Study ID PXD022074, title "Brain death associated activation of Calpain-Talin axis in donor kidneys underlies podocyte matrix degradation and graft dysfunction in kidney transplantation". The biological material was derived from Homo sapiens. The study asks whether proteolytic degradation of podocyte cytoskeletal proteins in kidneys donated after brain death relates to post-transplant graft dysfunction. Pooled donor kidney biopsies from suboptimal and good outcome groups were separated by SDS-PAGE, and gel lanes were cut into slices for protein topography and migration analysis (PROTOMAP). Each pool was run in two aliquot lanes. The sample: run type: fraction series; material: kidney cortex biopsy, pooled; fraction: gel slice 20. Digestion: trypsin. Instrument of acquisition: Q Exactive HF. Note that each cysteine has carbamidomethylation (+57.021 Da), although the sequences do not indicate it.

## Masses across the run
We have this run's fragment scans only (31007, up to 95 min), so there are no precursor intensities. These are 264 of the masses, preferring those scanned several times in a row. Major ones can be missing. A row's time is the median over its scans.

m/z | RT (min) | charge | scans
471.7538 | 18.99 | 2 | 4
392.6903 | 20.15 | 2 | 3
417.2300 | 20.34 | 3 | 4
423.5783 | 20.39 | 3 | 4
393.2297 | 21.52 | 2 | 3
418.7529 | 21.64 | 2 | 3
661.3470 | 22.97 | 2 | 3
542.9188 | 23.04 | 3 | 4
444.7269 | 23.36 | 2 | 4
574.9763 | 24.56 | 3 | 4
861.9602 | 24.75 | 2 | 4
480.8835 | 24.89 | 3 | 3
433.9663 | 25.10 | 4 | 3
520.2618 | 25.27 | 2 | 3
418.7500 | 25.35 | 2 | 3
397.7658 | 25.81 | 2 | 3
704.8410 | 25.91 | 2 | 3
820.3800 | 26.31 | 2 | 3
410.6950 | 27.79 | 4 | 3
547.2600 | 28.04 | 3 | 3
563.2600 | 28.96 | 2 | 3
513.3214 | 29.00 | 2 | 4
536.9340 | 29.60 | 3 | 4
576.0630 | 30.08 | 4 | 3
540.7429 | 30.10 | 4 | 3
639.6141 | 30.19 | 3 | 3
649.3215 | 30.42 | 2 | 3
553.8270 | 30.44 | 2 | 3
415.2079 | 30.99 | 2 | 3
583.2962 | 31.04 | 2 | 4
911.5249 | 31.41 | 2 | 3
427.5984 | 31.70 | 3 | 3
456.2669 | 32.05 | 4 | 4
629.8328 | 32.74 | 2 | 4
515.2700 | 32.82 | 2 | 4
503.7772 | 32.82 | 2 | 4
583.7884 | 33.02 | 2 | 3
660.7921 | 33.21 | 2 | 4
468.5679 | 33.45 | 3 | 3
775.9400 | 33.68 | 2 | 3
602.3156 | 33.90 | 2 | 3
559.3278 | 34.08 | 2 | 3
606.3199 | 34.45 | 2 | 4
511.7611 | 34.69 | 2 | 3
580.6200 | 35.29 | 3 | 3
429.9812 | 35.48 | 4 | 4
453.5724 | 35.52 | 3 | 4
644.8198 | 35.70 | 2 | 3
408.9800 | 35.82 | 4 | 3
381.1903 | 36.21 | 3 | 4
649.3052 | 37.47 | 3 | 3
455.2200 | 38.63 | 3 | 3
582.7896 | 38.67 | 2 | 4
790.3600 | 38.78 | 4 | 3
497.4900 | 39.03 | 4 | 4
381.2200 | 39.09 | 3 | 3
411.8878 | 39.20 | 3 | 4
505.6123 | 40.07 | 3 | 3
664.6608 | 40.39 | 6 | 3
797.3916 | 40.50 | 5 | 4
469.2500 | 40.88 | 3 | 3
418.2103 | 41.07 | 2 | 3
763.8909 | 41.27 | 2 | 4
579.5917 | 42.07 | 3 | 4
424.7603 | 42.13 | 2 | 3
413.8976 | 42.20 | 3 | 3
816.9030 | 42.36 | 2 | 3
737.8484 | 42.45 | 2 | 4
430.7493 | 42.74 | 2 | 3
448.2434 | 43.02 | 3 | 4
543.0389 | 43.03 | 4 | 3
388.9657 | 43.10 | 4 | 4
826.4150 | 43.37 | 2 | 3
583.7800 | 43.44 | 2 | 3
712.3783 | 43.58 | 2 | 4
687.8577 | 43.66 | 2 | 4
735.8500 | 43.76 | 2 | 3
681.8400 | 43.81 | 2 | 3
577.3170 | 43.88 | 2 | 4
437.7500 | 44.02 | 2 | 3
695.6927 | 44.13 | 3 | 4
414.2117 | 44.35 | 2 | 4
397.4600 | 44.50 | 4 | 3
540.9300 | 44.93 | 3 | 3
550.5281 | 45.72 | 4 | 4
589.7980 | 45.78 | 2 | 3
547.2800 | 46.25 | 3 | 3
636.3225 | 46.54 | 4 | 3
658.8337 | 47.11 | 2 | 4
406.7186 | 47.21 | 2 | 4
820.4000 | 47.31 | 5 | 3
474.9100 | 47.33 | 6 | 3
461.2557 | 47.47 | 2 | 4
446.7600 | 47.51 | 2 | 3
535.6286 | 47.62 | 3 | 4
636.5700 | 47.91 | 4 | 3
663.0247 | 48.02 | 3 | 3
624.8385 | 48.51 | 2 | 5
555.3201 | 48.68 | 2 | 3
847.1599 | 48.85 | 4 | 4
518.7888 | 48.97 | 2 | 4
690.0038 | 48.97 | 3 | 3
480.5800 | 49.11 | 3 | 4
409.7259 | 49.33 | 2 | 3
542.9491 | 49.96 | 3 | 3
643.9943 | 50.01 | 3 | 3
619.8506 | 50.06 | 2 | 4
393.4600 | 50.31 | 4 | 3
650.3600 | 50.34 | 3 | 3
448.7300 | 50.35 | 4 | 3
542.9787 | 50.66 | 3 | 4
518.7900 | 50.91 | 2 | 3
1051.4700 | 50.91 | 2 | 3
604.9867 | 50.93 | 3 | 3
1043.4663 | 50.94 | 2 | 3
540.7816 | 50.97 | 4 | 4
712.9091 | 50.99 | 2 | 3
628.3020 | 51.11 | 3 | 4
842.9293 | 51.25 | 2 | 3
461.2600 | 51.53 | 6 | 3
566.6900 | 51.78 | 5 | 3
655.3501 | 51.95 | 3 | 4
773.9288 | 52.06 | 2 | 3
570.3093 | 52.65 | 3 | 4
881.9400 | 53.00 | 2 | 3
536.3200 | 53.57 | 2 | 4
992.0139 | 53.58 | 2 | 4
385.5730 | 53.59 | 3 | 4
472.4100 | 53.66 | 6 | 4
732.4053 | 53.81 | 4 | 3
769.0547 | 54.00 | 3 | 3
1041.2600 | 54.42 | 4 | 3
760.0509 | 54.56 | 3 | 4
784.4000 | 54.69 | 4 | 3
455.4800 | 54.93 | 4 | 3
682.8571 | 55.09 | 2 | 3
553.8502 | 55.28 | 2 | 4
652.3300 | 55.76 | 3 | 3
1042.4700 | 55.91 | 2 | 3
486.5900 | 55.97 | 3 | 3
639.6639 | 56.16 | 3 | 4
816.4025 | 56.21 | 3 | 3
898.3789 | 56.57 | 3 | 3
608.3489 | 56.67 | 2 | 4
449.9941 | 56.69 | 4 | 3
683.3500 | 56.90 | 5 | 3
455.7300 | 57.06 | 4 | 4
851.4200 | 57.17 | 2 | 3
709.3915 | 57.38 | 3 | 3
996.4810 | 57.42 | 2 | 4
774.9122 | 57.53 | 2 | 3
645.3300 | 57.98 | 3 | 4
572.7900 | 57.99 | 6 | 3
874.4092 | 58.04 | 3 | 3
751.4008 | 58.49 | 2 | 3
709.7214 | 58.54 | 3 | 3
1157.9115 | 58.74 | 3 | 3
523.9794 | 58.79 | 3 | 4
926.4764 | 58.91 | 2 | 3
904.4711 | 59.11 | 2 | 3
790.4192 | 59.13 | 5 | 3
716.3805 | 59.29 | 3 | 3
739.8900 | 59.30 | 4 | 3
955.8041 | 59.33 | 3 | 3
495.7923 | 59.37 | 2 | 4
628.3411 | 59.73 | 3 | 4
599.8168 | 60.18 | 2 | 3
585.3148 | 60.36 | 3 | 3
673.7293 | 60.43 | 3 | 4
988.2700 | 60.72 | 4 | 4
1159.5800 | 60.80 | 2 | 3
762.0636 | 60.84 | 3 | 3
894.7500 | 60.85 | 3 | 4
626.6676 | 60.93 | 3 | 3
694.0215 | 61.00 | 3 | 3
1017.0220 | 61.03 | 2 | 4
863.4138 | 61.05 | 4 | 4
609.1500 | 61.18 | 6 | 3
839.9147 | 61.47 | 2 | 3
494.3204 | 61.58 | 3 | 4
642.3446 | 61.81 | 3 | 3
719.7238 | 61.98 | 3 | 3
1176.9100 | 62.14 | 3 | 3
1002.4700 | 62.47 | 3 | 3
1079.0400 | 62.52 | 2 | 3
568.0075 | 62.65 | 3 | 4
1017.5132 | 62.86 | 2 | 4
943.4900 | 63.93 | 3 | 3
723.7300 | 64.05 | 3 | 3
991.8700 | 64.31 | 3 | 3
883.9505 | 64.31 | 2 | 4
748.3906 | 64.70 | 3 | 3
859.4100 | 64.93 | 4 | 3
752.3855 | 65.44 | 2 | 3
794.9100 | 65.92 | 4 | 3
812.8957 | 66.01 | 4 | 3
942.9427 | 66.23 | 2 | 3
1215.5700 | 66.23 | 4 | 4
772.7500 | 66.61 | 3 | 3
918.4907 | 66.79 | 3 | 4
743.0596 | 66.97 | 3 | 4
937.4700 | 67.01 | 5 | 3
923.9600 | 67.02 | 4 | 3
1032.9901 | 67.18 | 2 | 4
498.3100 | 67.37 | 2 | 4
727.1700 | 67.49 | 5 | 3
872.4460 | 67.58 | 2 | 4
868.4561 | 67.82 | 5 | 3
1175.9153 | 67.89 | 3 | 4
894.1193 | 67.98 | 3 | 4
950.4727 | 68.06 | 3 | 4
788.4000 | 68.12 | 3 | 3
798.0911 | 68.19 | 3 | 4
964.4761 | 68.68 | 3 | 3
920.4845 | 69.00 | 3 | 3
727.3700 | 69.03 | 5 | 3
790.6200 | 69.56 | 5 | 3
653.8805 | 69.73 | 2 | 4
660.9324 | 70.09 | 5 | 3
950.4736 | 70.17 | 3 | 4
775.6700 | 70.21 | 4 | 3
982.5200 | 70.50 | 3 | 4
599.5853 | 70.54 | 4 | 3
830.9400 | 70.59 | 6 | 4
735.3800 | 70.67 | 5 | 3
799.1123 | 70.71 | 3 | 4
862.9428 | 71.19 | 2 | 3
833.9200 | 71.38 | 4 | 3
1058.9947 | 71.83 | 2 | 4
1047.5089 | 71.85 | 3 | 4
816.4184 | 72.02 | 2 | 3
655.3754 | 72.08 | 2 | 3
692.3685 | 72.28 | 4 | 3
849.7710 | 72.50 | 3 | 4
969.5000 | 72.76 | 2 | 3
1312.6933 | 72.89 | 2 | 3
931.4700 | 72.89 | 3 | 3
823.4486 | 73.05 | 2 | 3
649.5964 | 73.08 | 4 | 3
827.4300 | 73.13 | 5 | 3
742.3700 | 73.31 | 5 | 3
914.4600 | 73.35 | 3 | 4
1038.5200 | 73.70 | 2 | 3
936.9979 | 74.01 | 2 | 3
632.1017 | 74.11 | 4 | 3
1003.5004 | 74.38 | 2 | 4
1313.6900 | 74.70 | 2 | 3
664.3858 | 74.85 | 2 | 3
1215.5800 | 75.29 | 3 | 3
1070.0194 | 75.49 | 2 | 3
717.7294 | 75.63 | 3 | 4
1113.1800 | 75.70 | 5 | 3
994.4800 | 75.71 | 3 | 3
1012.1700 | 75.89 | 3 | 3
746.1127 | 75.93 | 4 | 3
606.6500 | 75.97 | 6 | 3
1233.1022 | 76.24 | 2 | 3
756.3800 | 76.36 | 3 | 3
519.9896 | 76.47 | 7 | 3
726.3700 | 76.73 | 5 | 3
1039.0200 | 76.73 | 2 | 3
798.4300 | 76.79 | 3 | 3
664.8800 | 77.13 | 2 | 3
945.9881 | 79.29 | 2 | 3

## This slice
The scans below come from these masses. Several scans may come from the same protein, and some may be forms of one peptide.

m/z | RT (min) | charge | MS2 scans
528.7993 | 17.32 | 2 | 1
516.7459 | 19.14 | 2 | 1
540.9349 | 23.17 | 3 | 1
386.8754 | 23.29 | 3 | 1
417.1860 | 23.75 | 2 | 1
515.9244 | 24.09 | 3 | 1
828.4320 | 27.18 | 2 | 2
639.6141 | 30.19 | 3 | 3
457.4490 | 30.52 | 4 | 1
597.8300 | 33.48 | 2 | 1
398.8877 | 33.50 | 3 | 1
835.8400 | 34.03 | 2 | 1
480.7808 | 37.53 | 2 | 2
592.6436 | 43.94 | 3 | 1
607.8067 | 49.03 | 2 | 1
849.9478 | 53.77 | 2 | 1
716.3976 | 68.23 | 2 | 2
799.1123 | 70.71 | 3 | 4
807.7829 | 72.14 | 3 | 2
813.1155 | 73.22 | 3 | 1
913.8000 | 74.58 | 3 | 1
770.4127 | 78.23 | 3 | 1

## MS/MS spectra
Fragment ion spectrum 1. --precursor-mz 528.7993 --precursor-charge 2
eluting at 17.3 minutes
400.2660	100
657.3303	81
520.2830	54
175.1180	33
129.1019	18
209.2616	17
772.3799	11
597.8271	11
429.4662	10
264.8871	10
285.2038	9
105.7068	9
Annotation: 175.1180 -> y1 +R; 400.2660 -> y3 +KP; 772.3799 -> y7; 285.2038 -> b2 +KR; 657.3303 -> b6; 520.2830 -> prec-NH3²⁺
Putative peptide: KRDAADKPR
Estimated probability: 0.90

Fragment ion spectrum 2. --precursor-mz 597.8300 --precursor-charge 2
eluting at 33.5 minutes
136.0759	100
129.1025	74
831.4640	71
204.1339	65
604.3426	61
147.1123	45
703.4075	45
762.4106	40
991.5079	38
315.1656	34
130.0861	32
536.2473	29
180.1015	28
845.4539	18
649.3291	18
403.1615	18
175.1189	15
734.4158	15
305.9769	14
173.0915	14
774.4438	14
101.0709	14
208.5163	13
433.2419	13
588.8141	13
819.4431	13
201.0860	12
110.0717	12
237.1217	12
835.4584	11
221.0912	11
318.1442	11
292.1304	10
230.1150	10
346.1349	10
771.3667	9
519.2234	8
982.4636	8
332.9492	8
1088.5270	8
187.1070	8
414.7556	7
Annotation: 147.1123 -> y1 +K; 204.1339 -> y2 +G; 433.2419 -> y4 +TQ; 774.4438 -> y7 +DIL; 536.2473 -> b4; 649.3291 -> b5 +I; 762.4106 -> b6 +L; 991.5079 -> b8 +TQ; 129.1025 -> y1-H2O; 130.0861 -> y1-NH3; 187.1070 -> y2-NH3; 315.1656 -> y3-NH3; 519.2234 -> b4-NH3; 845.4539 -> b7-H2O; 237.1217 -> a2; 734.4158 -> a6; 588.8141 -> prec-H2O²⁺; 230.1150 -> internal TQ; 101.0709 -> immonium Q; 136.0759 -> immonium Y
Putative peptide: TYRDILTQGK
Estimated probability: 0.99

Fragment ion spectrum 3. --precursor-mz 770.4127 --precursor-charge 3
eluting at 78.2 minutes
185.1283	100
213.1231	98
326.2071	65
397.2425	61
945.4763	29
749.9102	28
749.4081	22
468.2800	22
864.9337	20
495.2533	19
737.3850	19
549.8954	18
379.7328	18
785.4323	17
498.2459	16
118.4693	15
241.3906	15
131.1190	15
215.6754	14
Annotation: 495.2533 -> y5; 737.3850 -> y7 +EI; 945.4763 -> y9 +AH; 749.4081 -> y15²⁺; 864.9337 -> y17²⁺ +CA; 213.1231 -> b2 +[Acetyl]-GL; 326.2071 -> b3 +I; 397.2425 -> b4 +A; 468.2800 -> b5 +A; 185.1283 -> a2; 749.9102 -> y15²⁺+i
Putative peptide: [Acetyl]-GLIAAICAGPTALLAHEIGFGSK
Estimated probability: 0.40

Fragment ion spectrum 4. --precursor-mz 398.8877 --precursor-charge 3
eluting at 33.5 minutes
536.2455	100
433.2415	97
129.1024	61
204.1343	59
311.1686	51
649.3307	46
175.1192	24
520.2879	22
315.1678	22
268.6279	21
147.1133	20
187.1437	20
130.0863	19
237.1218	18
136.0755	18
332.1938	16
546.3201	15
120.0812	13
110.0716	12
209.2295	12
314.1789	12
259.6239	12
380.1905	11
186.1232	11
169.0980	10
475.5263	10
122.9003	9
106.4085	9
Same neutral mass as scan 2, in a different charge state and at about the same time. Recurring here: that scan's b4, b5, y1, y2 and y4.
Annotation: 147.1133 -> y1 +K; 204.1343 -> y2 +G; 332.1938 -> y3 +Q; 433.2415 -> y4 +T; 546.3201 -> y5 +L; 536.2455 -> b4; 268.6279 -> b4²⁺; 649.3307 -> b5 +I; 129.1024 -> y1-H2O; 130.0863 -> y1-NH3; 186.1232 -> y2-H2O; 315.1678 -> y3-NH3; 259.6239 -> b4-H2O²⁺; 237.1218 -> a2; 136.0755 -> immonium Y
Putative peptide: TYRDILTQGK
Estimated probability: 0.99

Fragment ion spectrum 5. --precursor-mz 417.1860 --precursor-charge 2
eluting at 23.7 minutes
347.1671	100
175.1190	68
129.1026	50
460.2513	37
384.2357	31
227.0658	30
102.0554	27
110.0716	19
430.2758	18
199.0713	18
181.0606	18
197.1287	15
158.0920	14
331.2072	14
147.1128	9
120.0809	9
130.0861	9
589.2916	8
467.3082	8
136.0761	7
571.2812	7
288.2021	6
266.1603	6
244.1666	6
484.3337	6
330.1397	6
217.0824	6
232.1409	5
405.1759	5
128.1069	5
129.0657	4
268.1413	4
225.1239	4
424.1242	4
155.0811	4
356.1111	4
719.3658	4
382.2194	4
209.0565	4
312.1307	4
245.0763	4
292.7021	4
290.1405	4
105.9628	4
Annotation: 175.1190 -> y1 +R; 347.1671 -> y3 +GD; 460.2513 -> y4 +L; 589.2916 -> y5 +E; 245.0763 -> b2 +ED; 158.0920 -> y1-NH3; 330.1397 -> y3-NH3; 571.2812 -> y5-H2O; 227.0658 -> b2-H2O; 356.1111 -> b3-H2O; 102.0554 -> a1; 217.0824 -> a2
Putative peptide: EDELGDR
Estimated probability: 0.99

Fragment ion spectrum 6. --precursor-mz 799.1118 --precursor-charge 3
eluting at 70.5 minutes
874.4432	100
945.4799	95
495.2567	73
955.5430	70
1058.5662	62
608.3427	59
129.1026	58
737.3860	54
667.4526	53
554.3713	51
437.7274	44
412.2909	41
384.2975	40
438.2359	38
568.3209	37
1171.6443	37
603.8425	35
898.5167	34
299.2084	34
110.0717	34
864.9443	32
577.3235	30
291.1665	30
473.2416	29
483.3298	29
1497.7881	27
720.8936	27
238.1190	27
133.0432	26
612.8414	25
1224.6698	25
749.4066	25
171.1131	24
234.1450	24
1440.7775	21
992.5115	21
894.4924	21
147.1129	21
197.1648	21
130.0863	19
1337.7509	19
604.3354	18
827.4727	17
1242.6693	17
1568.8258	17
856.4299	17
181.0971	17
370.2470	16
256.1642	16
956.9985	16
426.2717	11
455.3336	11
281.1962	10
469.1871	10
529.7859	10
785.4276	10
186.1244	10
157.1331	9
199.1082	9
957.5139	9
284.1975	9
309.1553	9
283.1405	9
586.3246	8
Annotation: 147.1129 -> y1 +K; 234.1450 -> y2 +S; 291.1665 -> y3 +G; 438.2359 -> y4 +F; 495.2567 -> y5 +G; 608.3427 -> y6 +I; 737.3860 -> y7 +E; 874.4432 -> y8 +H; 437.7274 -> y8²⁺; 945.4799 -> y9 +A; 473.2416 -> y9²⁺; 1058.5662 -> y10 +L; 529.7859 -> y10²⁺; 1171.6443 -> y11 +L; 586.3246 -> y11²⁺; 1242.6693 -> y12 +A; 1440.7775 -> y14 +PT; 720.8936 -> y14²⁺; 1497.7881 -> y15 +G; 749.4066 -> y15²⁺; 1568.8258 -> y16 +A; 864.9443 -> y17²⁺ +C; 956.9985 -> y19²⁺ +AI; 992.5115 -> y20²⁺ +A; 186.1244 -> b2 +KG; 299.2084 -> b3 +L; 412.2909 -> b4 +I; 483.3298 -> b5 +A; 554.3713 -> b6 +A; 667.4526 -> b7 +I; 827.4727 -> b8 +C; 898.5167 -> b9 +A; 955.5430 -> b10 +G; 577.3235 -> b12²⁺ +PT; 1224.6698 -> b13 +A; 612.8414 -> b13²⁺; 1337.7509 -> b14 +L; 894.4924 -> b18²⁺; 129.1026 -> y1-H2O; 130.0863 -> y1-NH3; 856.4299 -> y8-H2O; 281.1962 -> b3-H2O; 568.3209 -> b12-H2O²⁺; 603.8425 -> b13-H2O²⁺; 604.3354 -> b13-NH3²⁺; 384.2975 -> a4; 455.3336 -> a5; 171.1131 -> internal GL; 181.0971 -> internal PT-H2O; 199.1082 -> internal PT; 256.1642 -> internal IAA; 284.1975 -> internal GLI; 110.0717 -> immonium H; 133.0432 -> immonium C(cam)
Putative peptide: KGLIAAICAGPTALLAHEIGFGSK
Estimated probability: 0.99

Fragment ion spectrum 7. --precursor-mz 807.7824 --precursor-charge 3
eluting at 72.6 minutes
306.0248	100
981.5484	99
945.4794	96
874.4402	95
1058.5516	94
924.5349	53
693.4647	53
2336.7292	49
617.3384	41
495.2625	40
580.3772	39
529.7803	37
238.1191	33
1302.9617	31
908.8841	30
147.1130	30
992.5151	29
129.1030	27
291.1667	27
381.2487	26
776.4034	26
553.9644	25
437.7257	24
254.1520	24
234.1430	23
Compared with scan 6, this peptide measures about 26.01 Da heavier. Recurring here: scan 6's y3, y5, y8, y8²⁺, y9, y10, y10²⁺ and y20²⁺. Moved by the same mass: scan 6's b6 to 580.3772, b7 to 693.4647, b9 to 924.5349, b10 to 981.5484.
Annotation: 147.1130 -> y1 +K; 234.1430 -> y2 +S; 291.1667 -> y3 +G; 495.2625 -> y5 +GF; 874.4402 -> y8 +HEI; 437.7257 -> y8²⁺; 945.4794 -> y9 +A; 1058.5516 -> y10 +L; 529.7803 -> y10²⁺; 992.5151 -> y20²⁺; 580.3772 -> b6; 693.4647 -> b7 +I; 924.5349 -> b9 +CA; 981.5484 -> b10 +G; 129.1030 -> y1-H2O; 776.4034 -> y16-NH3²⁺; 617.3384 -> b13-NH3²⁺
Putative peptide: [Delta:H(2)C(2)]-KGLIAAICAGPTALLAHEIGFGSK
Estimated probability: 0.65

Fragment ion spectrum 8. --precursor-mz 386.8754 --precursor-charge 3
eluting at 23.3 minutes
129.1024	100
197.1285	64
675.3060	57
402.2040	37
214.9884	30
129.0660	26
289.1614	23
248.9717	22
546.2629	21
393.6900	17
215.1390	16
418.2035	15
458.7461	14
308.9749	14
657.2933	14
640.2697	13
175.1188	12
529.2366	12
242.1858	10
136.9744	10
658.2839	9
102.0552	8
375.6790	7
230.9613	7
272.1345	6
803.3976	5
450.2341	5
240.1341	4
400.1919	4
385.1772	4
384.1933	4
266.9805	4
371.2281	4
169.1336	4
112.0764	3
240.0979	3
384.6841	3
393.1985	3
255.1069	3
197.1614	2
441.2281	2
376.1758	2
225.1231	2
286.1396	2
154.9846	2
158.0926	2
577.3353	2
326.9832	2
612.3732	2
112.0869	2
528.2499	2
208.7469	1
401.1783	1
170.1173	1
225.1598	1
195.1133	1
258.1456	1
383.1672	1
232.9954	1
Annotation: 175.1188 -> y1 +R; 289.1614 -> y2 +N; 418.2035 -> y3 +E; 546.2629 -> y4 +Q; 675.3060 -> y5 +E; 803.3976 -> y6 +K; 402.2040 -> y6²⁺; 458.7461 -> y7²⁺ +L; 158.0926 -> y1-NH3; 272.1345 -> y2-NH3; 400.1919 -> y3-H2O; 401.1783 -> y3-NH3; 528.2499 -> y4-H2O; 529.2366 -> y4-NH3; 657.2933 -> y5-H2O; 658.2839 -> y5-NH3; 393.1985 -> y6-H2O²⁺; 393.6900 -> y6-NH3²⁺; 450.2341 -> y7-NH3²⁺; 225.1231 -> b2-H2O; 102.0552 -> a1; 215.1390 -> a2; 240.1341 -> internal KE-H2O; 242.1858 -> internal LK; 258.1456 -> internal KE; 371.2281 -> internal LKE; 112.0869 -> immonium R-NH3
Putative peptide: EILKEQENR
Estimated probability: 0.99

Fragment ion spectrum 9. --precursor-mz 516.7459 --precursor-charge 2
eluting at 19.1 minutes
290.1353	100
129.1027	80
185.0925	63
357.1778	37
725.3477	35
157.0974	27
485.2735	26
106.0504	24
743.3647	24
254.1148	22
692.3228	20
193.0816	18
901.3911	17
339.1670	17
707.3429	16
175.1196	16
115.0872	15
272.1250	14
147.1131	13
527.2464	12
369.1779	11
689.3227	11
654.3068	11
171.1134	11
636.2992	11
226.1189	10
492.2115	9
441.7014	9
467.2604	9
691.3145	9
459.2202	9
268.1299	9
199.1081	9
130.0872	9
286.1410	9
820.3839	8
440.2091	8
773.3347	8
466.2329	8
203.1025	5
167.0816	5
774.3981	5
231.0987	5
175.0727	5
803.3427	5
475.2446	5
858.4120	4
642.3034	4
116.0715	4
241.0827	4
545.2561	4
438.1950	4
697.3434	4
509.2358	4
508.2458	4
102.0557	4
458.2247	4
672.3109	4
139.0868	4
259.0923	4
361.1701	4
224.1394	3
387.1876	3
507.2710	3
Annotation: 106.0504 -> y1 +S; 193.0816 -> y2 +S; 290.1353 -> y3 +P; 361.1701 -> y4 +A; 774.3981 -> y8; 259.0923 -> b2 +EE; 387.1876 -> b3 +K; 672.3109 -> b6 +PTS; 743.3647 -> b7 +A; 175.0727 -> y2-H2O; 272.1250 -> y3-H2O; 241.0827 -> b2-H2O; 369.1779 -> b3-H2O; 466.2329 -> b4-H2O; 654.3068 -> b6-H2O; 725.3477 -> b7-H2O; 102.0557 -> a1; 231.0987 -> a2; 268.1299 -> internal PTS-H2O; 286.1410 -> internal PTS; 357.1778 -> internal PTSA
Putative peptide: EEKPTSAPSS
Estimated probability: 0.99

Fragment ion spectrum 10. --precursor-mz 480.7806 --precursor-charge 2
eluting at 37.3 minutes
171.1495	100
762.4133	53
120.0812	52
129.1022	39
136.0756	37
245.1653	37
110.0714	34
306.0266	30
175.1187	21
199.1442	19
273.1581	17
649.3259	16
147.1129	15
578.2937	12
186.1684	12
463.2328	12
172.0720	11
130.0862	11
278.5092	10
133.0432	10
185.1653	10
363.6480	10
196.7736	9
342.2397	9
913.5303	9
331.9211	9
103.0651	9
Annotation: 147.1129 -> y1 +K; 578.2937 -> y5; 649.3259 -> y6 +A; 762.4133 -> y7 +L; 199.1442 -> b2 +VV; 129.1022 -> y1-H2O; 130.0862 -> y1-NH3; 171.1495 -> a2; 133.0432 -> immonium C(cam)
Putative peptide: VVLACSALK
Estimated probability: 0.99

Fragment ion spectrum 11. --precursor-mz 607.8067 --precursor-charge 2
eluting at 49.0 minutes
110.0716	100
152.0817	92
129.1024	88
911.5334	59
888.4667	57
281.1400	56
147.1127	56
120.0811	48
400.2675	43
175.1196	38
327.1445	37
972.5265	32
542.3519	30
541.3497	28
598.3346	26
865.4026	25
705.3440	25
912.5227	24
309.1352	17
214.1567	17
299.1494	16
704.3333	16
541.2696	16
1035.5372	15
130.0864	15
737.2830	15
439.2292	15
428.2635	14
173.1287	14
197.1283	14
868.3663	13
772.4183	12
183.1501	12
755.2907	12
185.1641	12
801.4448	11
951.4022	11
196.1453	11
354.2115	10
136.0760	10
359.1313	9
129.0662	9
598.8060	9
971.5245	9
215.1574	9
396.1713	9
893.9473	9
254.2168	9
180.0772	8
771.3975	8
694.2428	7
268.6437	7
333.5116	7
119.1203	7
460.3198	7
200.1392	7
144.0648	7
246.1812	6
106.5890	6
Annotation: 147.1127 -> y1 +K; 246.1812 -> y2 +V; 460.3198 -> y4 +LT; 801.4448 -> y7 +PED; 888.4667 -> y8 +S; 1035.5372 -> y9 +F; 180.0772 -> b1 +[Acetyl]-H; 327.1445 -> b2 +F; 755.2907 -> b6; 129.1024 -> y1-H2O; 130.0864 -> y1-NH3; 309.1352 -> b2-H2O; 396.1713 -> b3-H2O; 737.2830 -> b6-H2O; 152.0817 -> a1; 299.1494 -> a2; 598.8060 -> prec-H2O²⁺; 110.0716 -> immonium H; 120.0811 -> immonium F
Putative peptide: [Acetyl]-HFSPEDLTVK
Estimated probability: 0.80

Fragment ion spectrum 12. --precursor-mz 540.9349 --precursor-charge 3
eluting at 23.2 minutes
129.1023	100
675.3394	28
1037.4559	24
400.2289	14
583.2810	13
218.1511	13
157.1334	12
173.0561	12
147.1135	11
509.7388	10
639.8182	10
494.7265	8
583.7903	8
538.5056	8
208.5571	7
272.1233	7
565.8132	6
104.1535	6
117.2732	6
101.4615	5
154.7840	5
Annotation: 147.1135 -> y1 +K; 218.1511 -> y2 +A; 1037.4559 -> y9; 583.2810 -> y10²⁺ +K; 639.8182 -> y11²⁺ +L; 675.3394 -> y12²⁺ +A; 173.0561 -> b2 +DG; 272.1233 -> b3 +V; 129.1023 -> y1-H2O
Putative peptide: DGVALKCEESGKEAK
Estimated probability: 0.99

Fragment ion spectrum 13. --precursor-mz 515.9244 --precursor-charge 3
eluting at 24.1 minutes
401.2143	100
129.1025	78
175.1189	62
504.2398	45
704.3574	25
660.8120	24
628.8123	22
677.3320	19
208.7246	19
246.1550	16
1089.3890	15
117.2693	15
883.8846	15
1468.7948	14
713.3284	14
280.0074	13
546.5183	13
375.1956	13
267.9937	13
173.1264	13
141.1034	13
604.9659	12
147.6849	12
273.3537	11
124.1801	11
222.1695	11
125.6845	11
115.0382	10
Annotation: 175.1189 -> y1 +R; 246.1550 -> y2 +A; 375.1956 -> y3 +E; 504.2398 -> y4 +E; 704.3574 -> y6 +SL; 660.8120 -> y11²⁺; 628.8123 -> y11-CH4SO²⁺
Putative peptide: KPPM[Oxidation]DEKSLEEAR
Estimated probability: 0.99

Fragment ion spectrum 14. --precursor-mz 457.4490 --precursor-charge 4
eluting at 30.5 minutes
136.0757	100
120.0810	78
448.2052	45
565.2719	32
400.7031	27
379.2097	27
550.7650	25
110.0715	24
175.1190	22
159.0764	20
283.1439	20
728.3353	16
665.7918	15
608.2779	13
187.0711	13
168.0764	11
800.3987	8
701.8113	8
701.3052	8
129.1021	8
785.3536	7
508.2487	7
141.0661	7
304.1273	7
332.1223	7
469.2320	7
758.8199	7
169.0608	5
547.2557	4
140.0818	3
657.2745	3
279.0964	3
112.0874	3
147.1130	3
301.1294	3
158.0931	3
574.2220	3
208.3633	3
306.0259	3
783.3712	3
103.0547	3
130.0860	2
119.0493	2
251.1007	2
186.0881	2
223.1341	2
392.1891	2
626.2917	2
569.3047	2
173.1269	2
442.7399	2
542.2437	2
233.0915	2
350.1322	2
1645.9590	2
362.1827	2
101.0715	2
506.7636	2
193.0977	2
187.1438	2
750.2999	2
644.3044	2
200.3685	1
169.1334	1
Annotation: 175.1190 -> y1 +R; 223.1341 -> y3²⁺ +NR; 800.3987 -> y6 +PEE; 400.7031 -> y6²⁺; 469.2320 -> y7²⁺ +H; 550.7650 -> y8²⁺ +Y; 608.2779 -> y9²⁺ +D; 665.7918 -> y10²⁺ +D; 701.3052 -> y11²⁺ +A; 758.8199 -> y12²⁺ +D; 158.0931 -> y1-NH3; 783.3712 -> y6-NH3; 392.1891 -> y6-NH3²⁺; 542.2437 -> y8-NH3²⁺; 657.2745 -> y10-NH3²⁺; 750.2999 -> y12-NH3²⁺; 283.1439 -> a2; 159.0764 -> internal DA-CO; 187.0711 -> internal DA; 251.1007 -> internal YD-CO; 279.0964 -> internal YD; 301.1294 -> internal YH; 350.1322 -> internal YDA; 626.2917 -> internal PEENR; 110.0715 -> immonium H; 112.0874 -> immonium R-NH3; 120.0810 -> immonium F; 136.0757 -> immonium Y; 701.8113 -> y11²⁺+i
Putative peptide: FYDADDYHPEENRR
Estimated probability: 0.99
Likely also present: QGYGEGFR, 2+, precursor 457.21. Ions: 186.0881 -> b2; 379.2097 -> y3; 508.2487 -> y4; 565.2719 -> y5; 728.3353 -> y6; 785.3536 -> y7

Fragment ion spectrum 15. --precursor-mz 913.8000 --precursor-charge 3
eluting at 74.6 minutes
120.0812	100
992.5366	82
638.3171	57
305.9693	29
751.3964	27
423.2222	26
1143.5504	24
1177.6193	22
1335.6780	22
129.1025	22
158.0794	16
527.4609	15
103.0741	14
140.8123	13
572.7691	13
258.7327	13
Annotation: 423.2222 -> y3 +FEK; 638.3171 -> y5 +SQ; 751.3964 -> y6 +L; 992.5366 -> y9 +GAI; 1177.6193 -> y11 +NA; 1335.6780 -> y13 +SA; 1143.5504 -> b11; 129.1025 -> y1-H2O; 120.0812 -> immonium F
Putative peptide: LGEKLTADDEAFLSANAGAILSQFEK at M+1
Estimated probability: 0.90

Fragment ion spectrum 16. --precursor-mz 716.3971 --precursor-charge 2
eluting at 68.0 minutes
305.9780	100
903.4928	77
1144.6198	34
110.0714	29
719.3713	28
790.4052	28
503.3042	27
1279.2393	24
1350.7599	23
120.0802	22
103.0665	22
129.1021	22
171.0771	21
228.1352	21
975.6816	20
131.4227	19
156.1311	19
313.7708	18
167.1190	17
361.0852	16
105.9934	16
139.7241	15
Annotation: 503.3042 -> y4; 719.3713 -> y6 +SE; 790.4052 -> y7 +A; 903.4928 -> y8 +L; 1144.6198 -> y11 +GAL; 129.1021 -> y1-H2O; 171.0771 -> b2-H2O; 228.1352 -> internal VGA
Putative peptide: STVGALLASELGWK
Estimated probability: 0.90

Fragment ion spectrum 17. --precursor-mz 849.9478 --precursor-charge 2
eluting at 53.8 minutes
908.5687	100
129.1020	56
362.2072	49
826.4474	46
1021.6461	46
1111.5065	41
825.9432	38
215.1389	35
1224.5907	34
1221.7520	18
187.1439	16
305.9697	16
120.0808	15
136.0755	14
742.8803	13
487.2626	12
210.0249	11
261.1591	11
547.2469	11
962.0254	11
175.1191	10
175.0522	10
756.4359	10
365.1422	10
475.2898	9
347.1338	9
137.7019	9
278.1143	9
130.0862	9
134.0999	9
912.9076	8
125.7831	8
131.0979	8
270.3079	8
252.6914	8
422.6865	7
Annotation: 175.1191 -> y1 +R; 487.2626 -> y4 +SQP; 1111.5065 -> y9; 1224.5907 -> y10 +I; 742.8803 -> y12²⁺ +FI; 215.1389 -> b2 +TI; 362.2072 -> b3 +F; 475.2898 -> b4 +I; 187.1439 -> a2; 120.0808 -> immonium F; 136.0755 -> immonium Y
Putative peptide: TIFIISMYKDSQPR
Estimated probability: 0.90

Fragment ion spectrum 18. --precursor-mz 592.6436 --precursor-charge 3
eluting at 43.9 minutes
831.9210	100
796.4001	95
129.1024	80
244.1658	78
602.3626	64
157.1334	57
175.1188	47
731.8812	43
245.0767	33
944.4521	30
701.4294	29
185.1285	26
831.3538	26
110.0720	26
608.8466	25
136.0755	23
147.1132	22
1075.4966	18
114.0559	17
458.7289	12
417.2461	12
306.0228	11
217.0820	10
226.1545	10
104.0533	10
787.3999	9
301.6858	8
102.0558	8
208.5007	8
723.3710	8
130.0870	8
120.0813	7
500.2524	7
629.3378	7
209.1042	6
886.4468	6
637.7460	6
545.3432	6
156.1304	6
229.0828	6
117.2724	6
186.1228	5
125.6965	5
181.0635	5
Annotation: 175.1188 -> y1 +R; 417.2461 -> y3 +LE; 545.3432 -> y4 +K; 602.3626 -> y5 +G; 301.6858 -> y5²⁺; 701.4294 -> y6 +V; 608.8466 -> y10²⁺; 731.8812 -> y12²⁺ +MD; 796.4001 -> y13²⁺ +E; 831.9210 -> y14²⁺ +A; 185.1285 -> b2 +LA; 944.4521 -> b8; 1075.4966 -> b9 +M; 723.3710 -> y12-NH3²⁺; 787.3999 -> y13-H2O²⁺; 157.1334 -> a2; 186.1228 -> internal GK; 102.0558 -> immonium E; 104.0533 -> immonium M
Putative peptide: LAEMDRDLMVGKLER
Estimated probability: 0.99

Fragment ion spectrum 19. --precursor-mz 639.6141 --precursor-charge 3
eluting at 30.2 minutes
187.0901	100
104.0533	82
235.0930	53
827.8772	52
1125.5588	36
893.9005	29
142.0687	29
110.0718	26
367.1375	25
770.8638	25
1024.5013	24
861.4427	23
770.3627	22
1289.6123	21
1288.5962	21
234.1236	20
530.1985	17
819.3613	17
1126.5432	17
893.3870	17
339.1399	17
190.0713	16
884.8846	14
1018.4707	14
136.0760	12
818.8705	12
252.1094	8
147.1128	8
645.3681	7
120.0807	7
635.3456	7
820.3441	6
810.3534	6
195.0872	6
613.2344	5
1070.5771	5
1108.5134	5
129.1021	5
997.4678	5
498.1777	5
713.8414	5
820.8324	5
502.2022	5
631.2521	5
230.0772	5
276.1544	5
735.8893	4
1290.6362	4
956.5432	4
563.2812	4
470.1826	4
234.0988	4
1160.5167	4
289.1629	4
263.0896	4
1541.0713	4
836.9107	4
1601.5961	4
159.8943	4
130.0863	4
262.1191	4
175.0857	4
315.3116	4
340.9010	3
Annotation: 147.1128 -> y1 +K; 276.1544 -> y2 +E; 645.3681 -> y5 +NRV; 861.4427 -> y7 +SE; 1024.5013 -> y8 +Y; 1125.5588 -> y9 +T; 563.2812 -> y9²⁺; 1288.5962 -> y10 +Y; 770.3627 -> y13²⁺ +GGH; 827.8772 -> y14²⁺ +N[Deamidated]; 893.3870 -> y15²⁺ +M; 263.0896 -> b2 +MM; 129.1021 -> y1-H2O; 130.0863 -> y1-NH3; 1108.5134 -> y9-NH3; 818.8705 -> y14-H2O²⁺; 819.3613 -> y14-NH3²⁺; 884.8846 -> y15-NH3²⁺; 235.0930 -> a2; 195.0872 -> internal GH; 230.0772 -> internal N[Deamidated]GG; 252.1094 -> internal GGH; 367.1375 -> internal N[Deamidated]GGH; 104.0533 -> immonium M; 110.0718 -> immonium H; 136.0760 -> immonium Y; 770.8638 -> y13²⁺+i
Putative peptide: MMN[Deamidated]GGHYTYSENRVEK
Estimated probability: 0.85

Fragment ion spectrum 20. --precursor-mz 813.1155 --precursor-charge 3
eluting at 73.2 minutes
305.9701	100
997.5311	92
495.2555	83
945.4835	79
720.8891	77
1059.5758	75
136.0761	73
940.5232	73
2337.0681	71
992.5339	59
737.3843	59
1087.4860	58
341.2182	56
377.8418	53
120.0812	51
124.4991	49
Annotation: 495.2555 -> y5; 737.3843 -> y7 +EI; 945.4835 -> y9 +AH; 720.8891 -> y14²⁺; 992.5339 -> y20²⁺; 341.2182 -> b3 +[Acetyl]-KGL; 940.5232 -> b9; 997.5311 -> b10 +G; 120.0812 -> immonium F
Putative peptide: [Acetyl]-KGLIAAICAGPTALLAHEIGFGSK
Estimated probability: 0.35

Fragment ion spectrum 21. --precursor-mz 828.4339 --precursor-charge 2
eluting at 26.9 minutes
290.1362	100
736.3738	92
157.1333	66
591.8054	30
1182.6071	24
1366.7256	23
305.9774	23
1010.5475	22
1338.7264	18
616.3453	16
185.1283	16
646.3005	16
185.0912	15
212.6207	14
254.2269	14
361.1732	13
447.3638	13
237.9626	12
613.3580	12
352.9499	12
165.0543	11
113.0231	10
Compared with scan 9, the neutral mass is about 623.38 Da heavier. Recurring here: that scan's y3 and y4. Moved by the same mass: that scan's b3 to 1010.5475 (b9 here), b7 to 1366.7256 (b13 here).
Annotation: 290.1362 -> y3 +PSS; 361.1732 -> y4 +A; 646.3005 -> y7 +PTS; 736.3738 -> y14²⁺; 185.1283 -> b2 +AI; 1010.5475 -> b9; 1366.7256 -> b13; 157.1333 -> a2; 185.0912 -> internal PS
Putative peptide: AIPVSREEKPTSAPSS
Estimated probability: 0.90

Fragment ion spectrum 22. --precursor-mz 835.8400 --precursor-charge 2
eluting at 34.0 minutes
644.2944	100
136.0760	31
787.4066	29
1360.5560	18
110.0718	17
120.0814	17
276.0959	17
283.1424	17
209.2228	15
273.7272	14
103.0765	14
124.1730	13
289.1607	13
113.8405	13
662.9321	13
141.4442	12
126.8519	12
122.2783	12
Annotation: 289.1607 -> y2 +NR; 644.2944 -> y5 +PEE; 1360.5560 -> y11; 283.1424 -> a2; 110.0718 -> immonium H; 120.0814 -> immonium F; 136.0760 -> immonium Y
Putative peptide: FYDADDYHPEENR
Estimated probability: 0.90

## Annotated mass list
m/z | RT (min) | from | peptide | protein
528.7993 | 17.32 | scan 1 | KRDAADKPR | CBX3
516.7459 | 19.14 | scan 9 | EEKPTSAPSS | CRYAA
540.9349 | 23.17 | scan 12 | DGVALKCEESGKEAK | IDNK
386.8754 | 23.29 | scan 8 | EILKEQENR | PARK7
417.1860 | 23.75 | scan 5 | EDELGDR | IL18
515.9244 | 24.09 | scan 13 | KPPM[Oxidation]DEKSLEEAR | GSTA1 (or a close relative)
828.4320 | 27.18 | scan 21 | AIPVSREEKPTSAPSS | CRYAA
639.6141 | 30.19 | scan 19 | MMN[Deamidated]GGHYTYSENRVEK | PARK7
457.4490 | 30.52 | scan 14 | FYDADDYHPEENRR | IDNK
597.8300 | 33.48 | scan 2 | TYRDILTQGK | IDNK
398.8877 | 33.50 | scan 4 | TYRDILTQGK | IDNK
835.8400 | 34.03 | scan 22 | FYDADDYHPEENR | IDNK
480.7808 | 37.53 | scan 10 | VVLACSALK | IDNK
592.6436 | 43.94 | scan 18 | LAEMDRDLMVGKLER | LZIC
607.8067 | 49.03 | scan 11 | [Acetyl]-HFSPEDLTVK (uncertain) | CRYAA, if the peptide is right
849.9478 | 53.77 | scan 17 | TIFIISMYKDSQPR | IL18
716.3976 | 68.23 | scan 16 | STVGALLASELGWK | IDNK
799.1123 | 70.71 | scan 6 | KGLIAAICAGPTALLAHEIGFGSK | PARK7
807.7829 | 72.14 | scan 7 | [Delta:H(2)C(2)]-KGLIAAICAGPTALLAHEIGFGSK (uncertain) | PARK7, if the peptide is right
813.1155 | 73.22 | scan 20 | [Acetyl]-KGLIAAICAGPTALLAHEIGFGSK (only a guess) | PARK7, if the peptide is right
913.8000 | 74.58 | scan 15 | LGEKLTADDEAFLSANAGAILSQFEK at M+1 | LZIC
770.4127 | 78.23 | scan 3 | [Acetyl]-GLIAAICAGPTALLAHEIGFGSK (only a guess) | PARK7, if the peptide is right

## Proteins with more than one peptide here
- Scans 2, 4, 10, 12, 14, 16 and 22: 6 peptides of Probable gluconokinase (IDNK, Q5T6J7). These scans cover residues 18-45, 79-87 and 89-113 of its 187 residues.
- Scans 5 and 17: 2 peptides of Interleukin-18 (IL18, Q14116). These scans cover residues 81-94 and 177-183 of its 193 residues.
- Scans 6, 8 and 19: 3 peptides of Parkinson disease protein 7 (PARK7, Q99497). These scans cover residues 90-122 and 133-148 of its 189 residues. Scans 3, 7 and 20 may belong here too.
- Scans 9 and 21: 2 peptides of Alpha-crystallin A chain (CRYAA, P02489). These scans cover residues 158-173 of its 173 residues. Scan 11 may belong here too.
- Scans 15 and 18: 2 peptides of Protein LZIC (LZIC, Q8WZA0). These scans cover residues 110-124 and 141-166 of its 190 residues.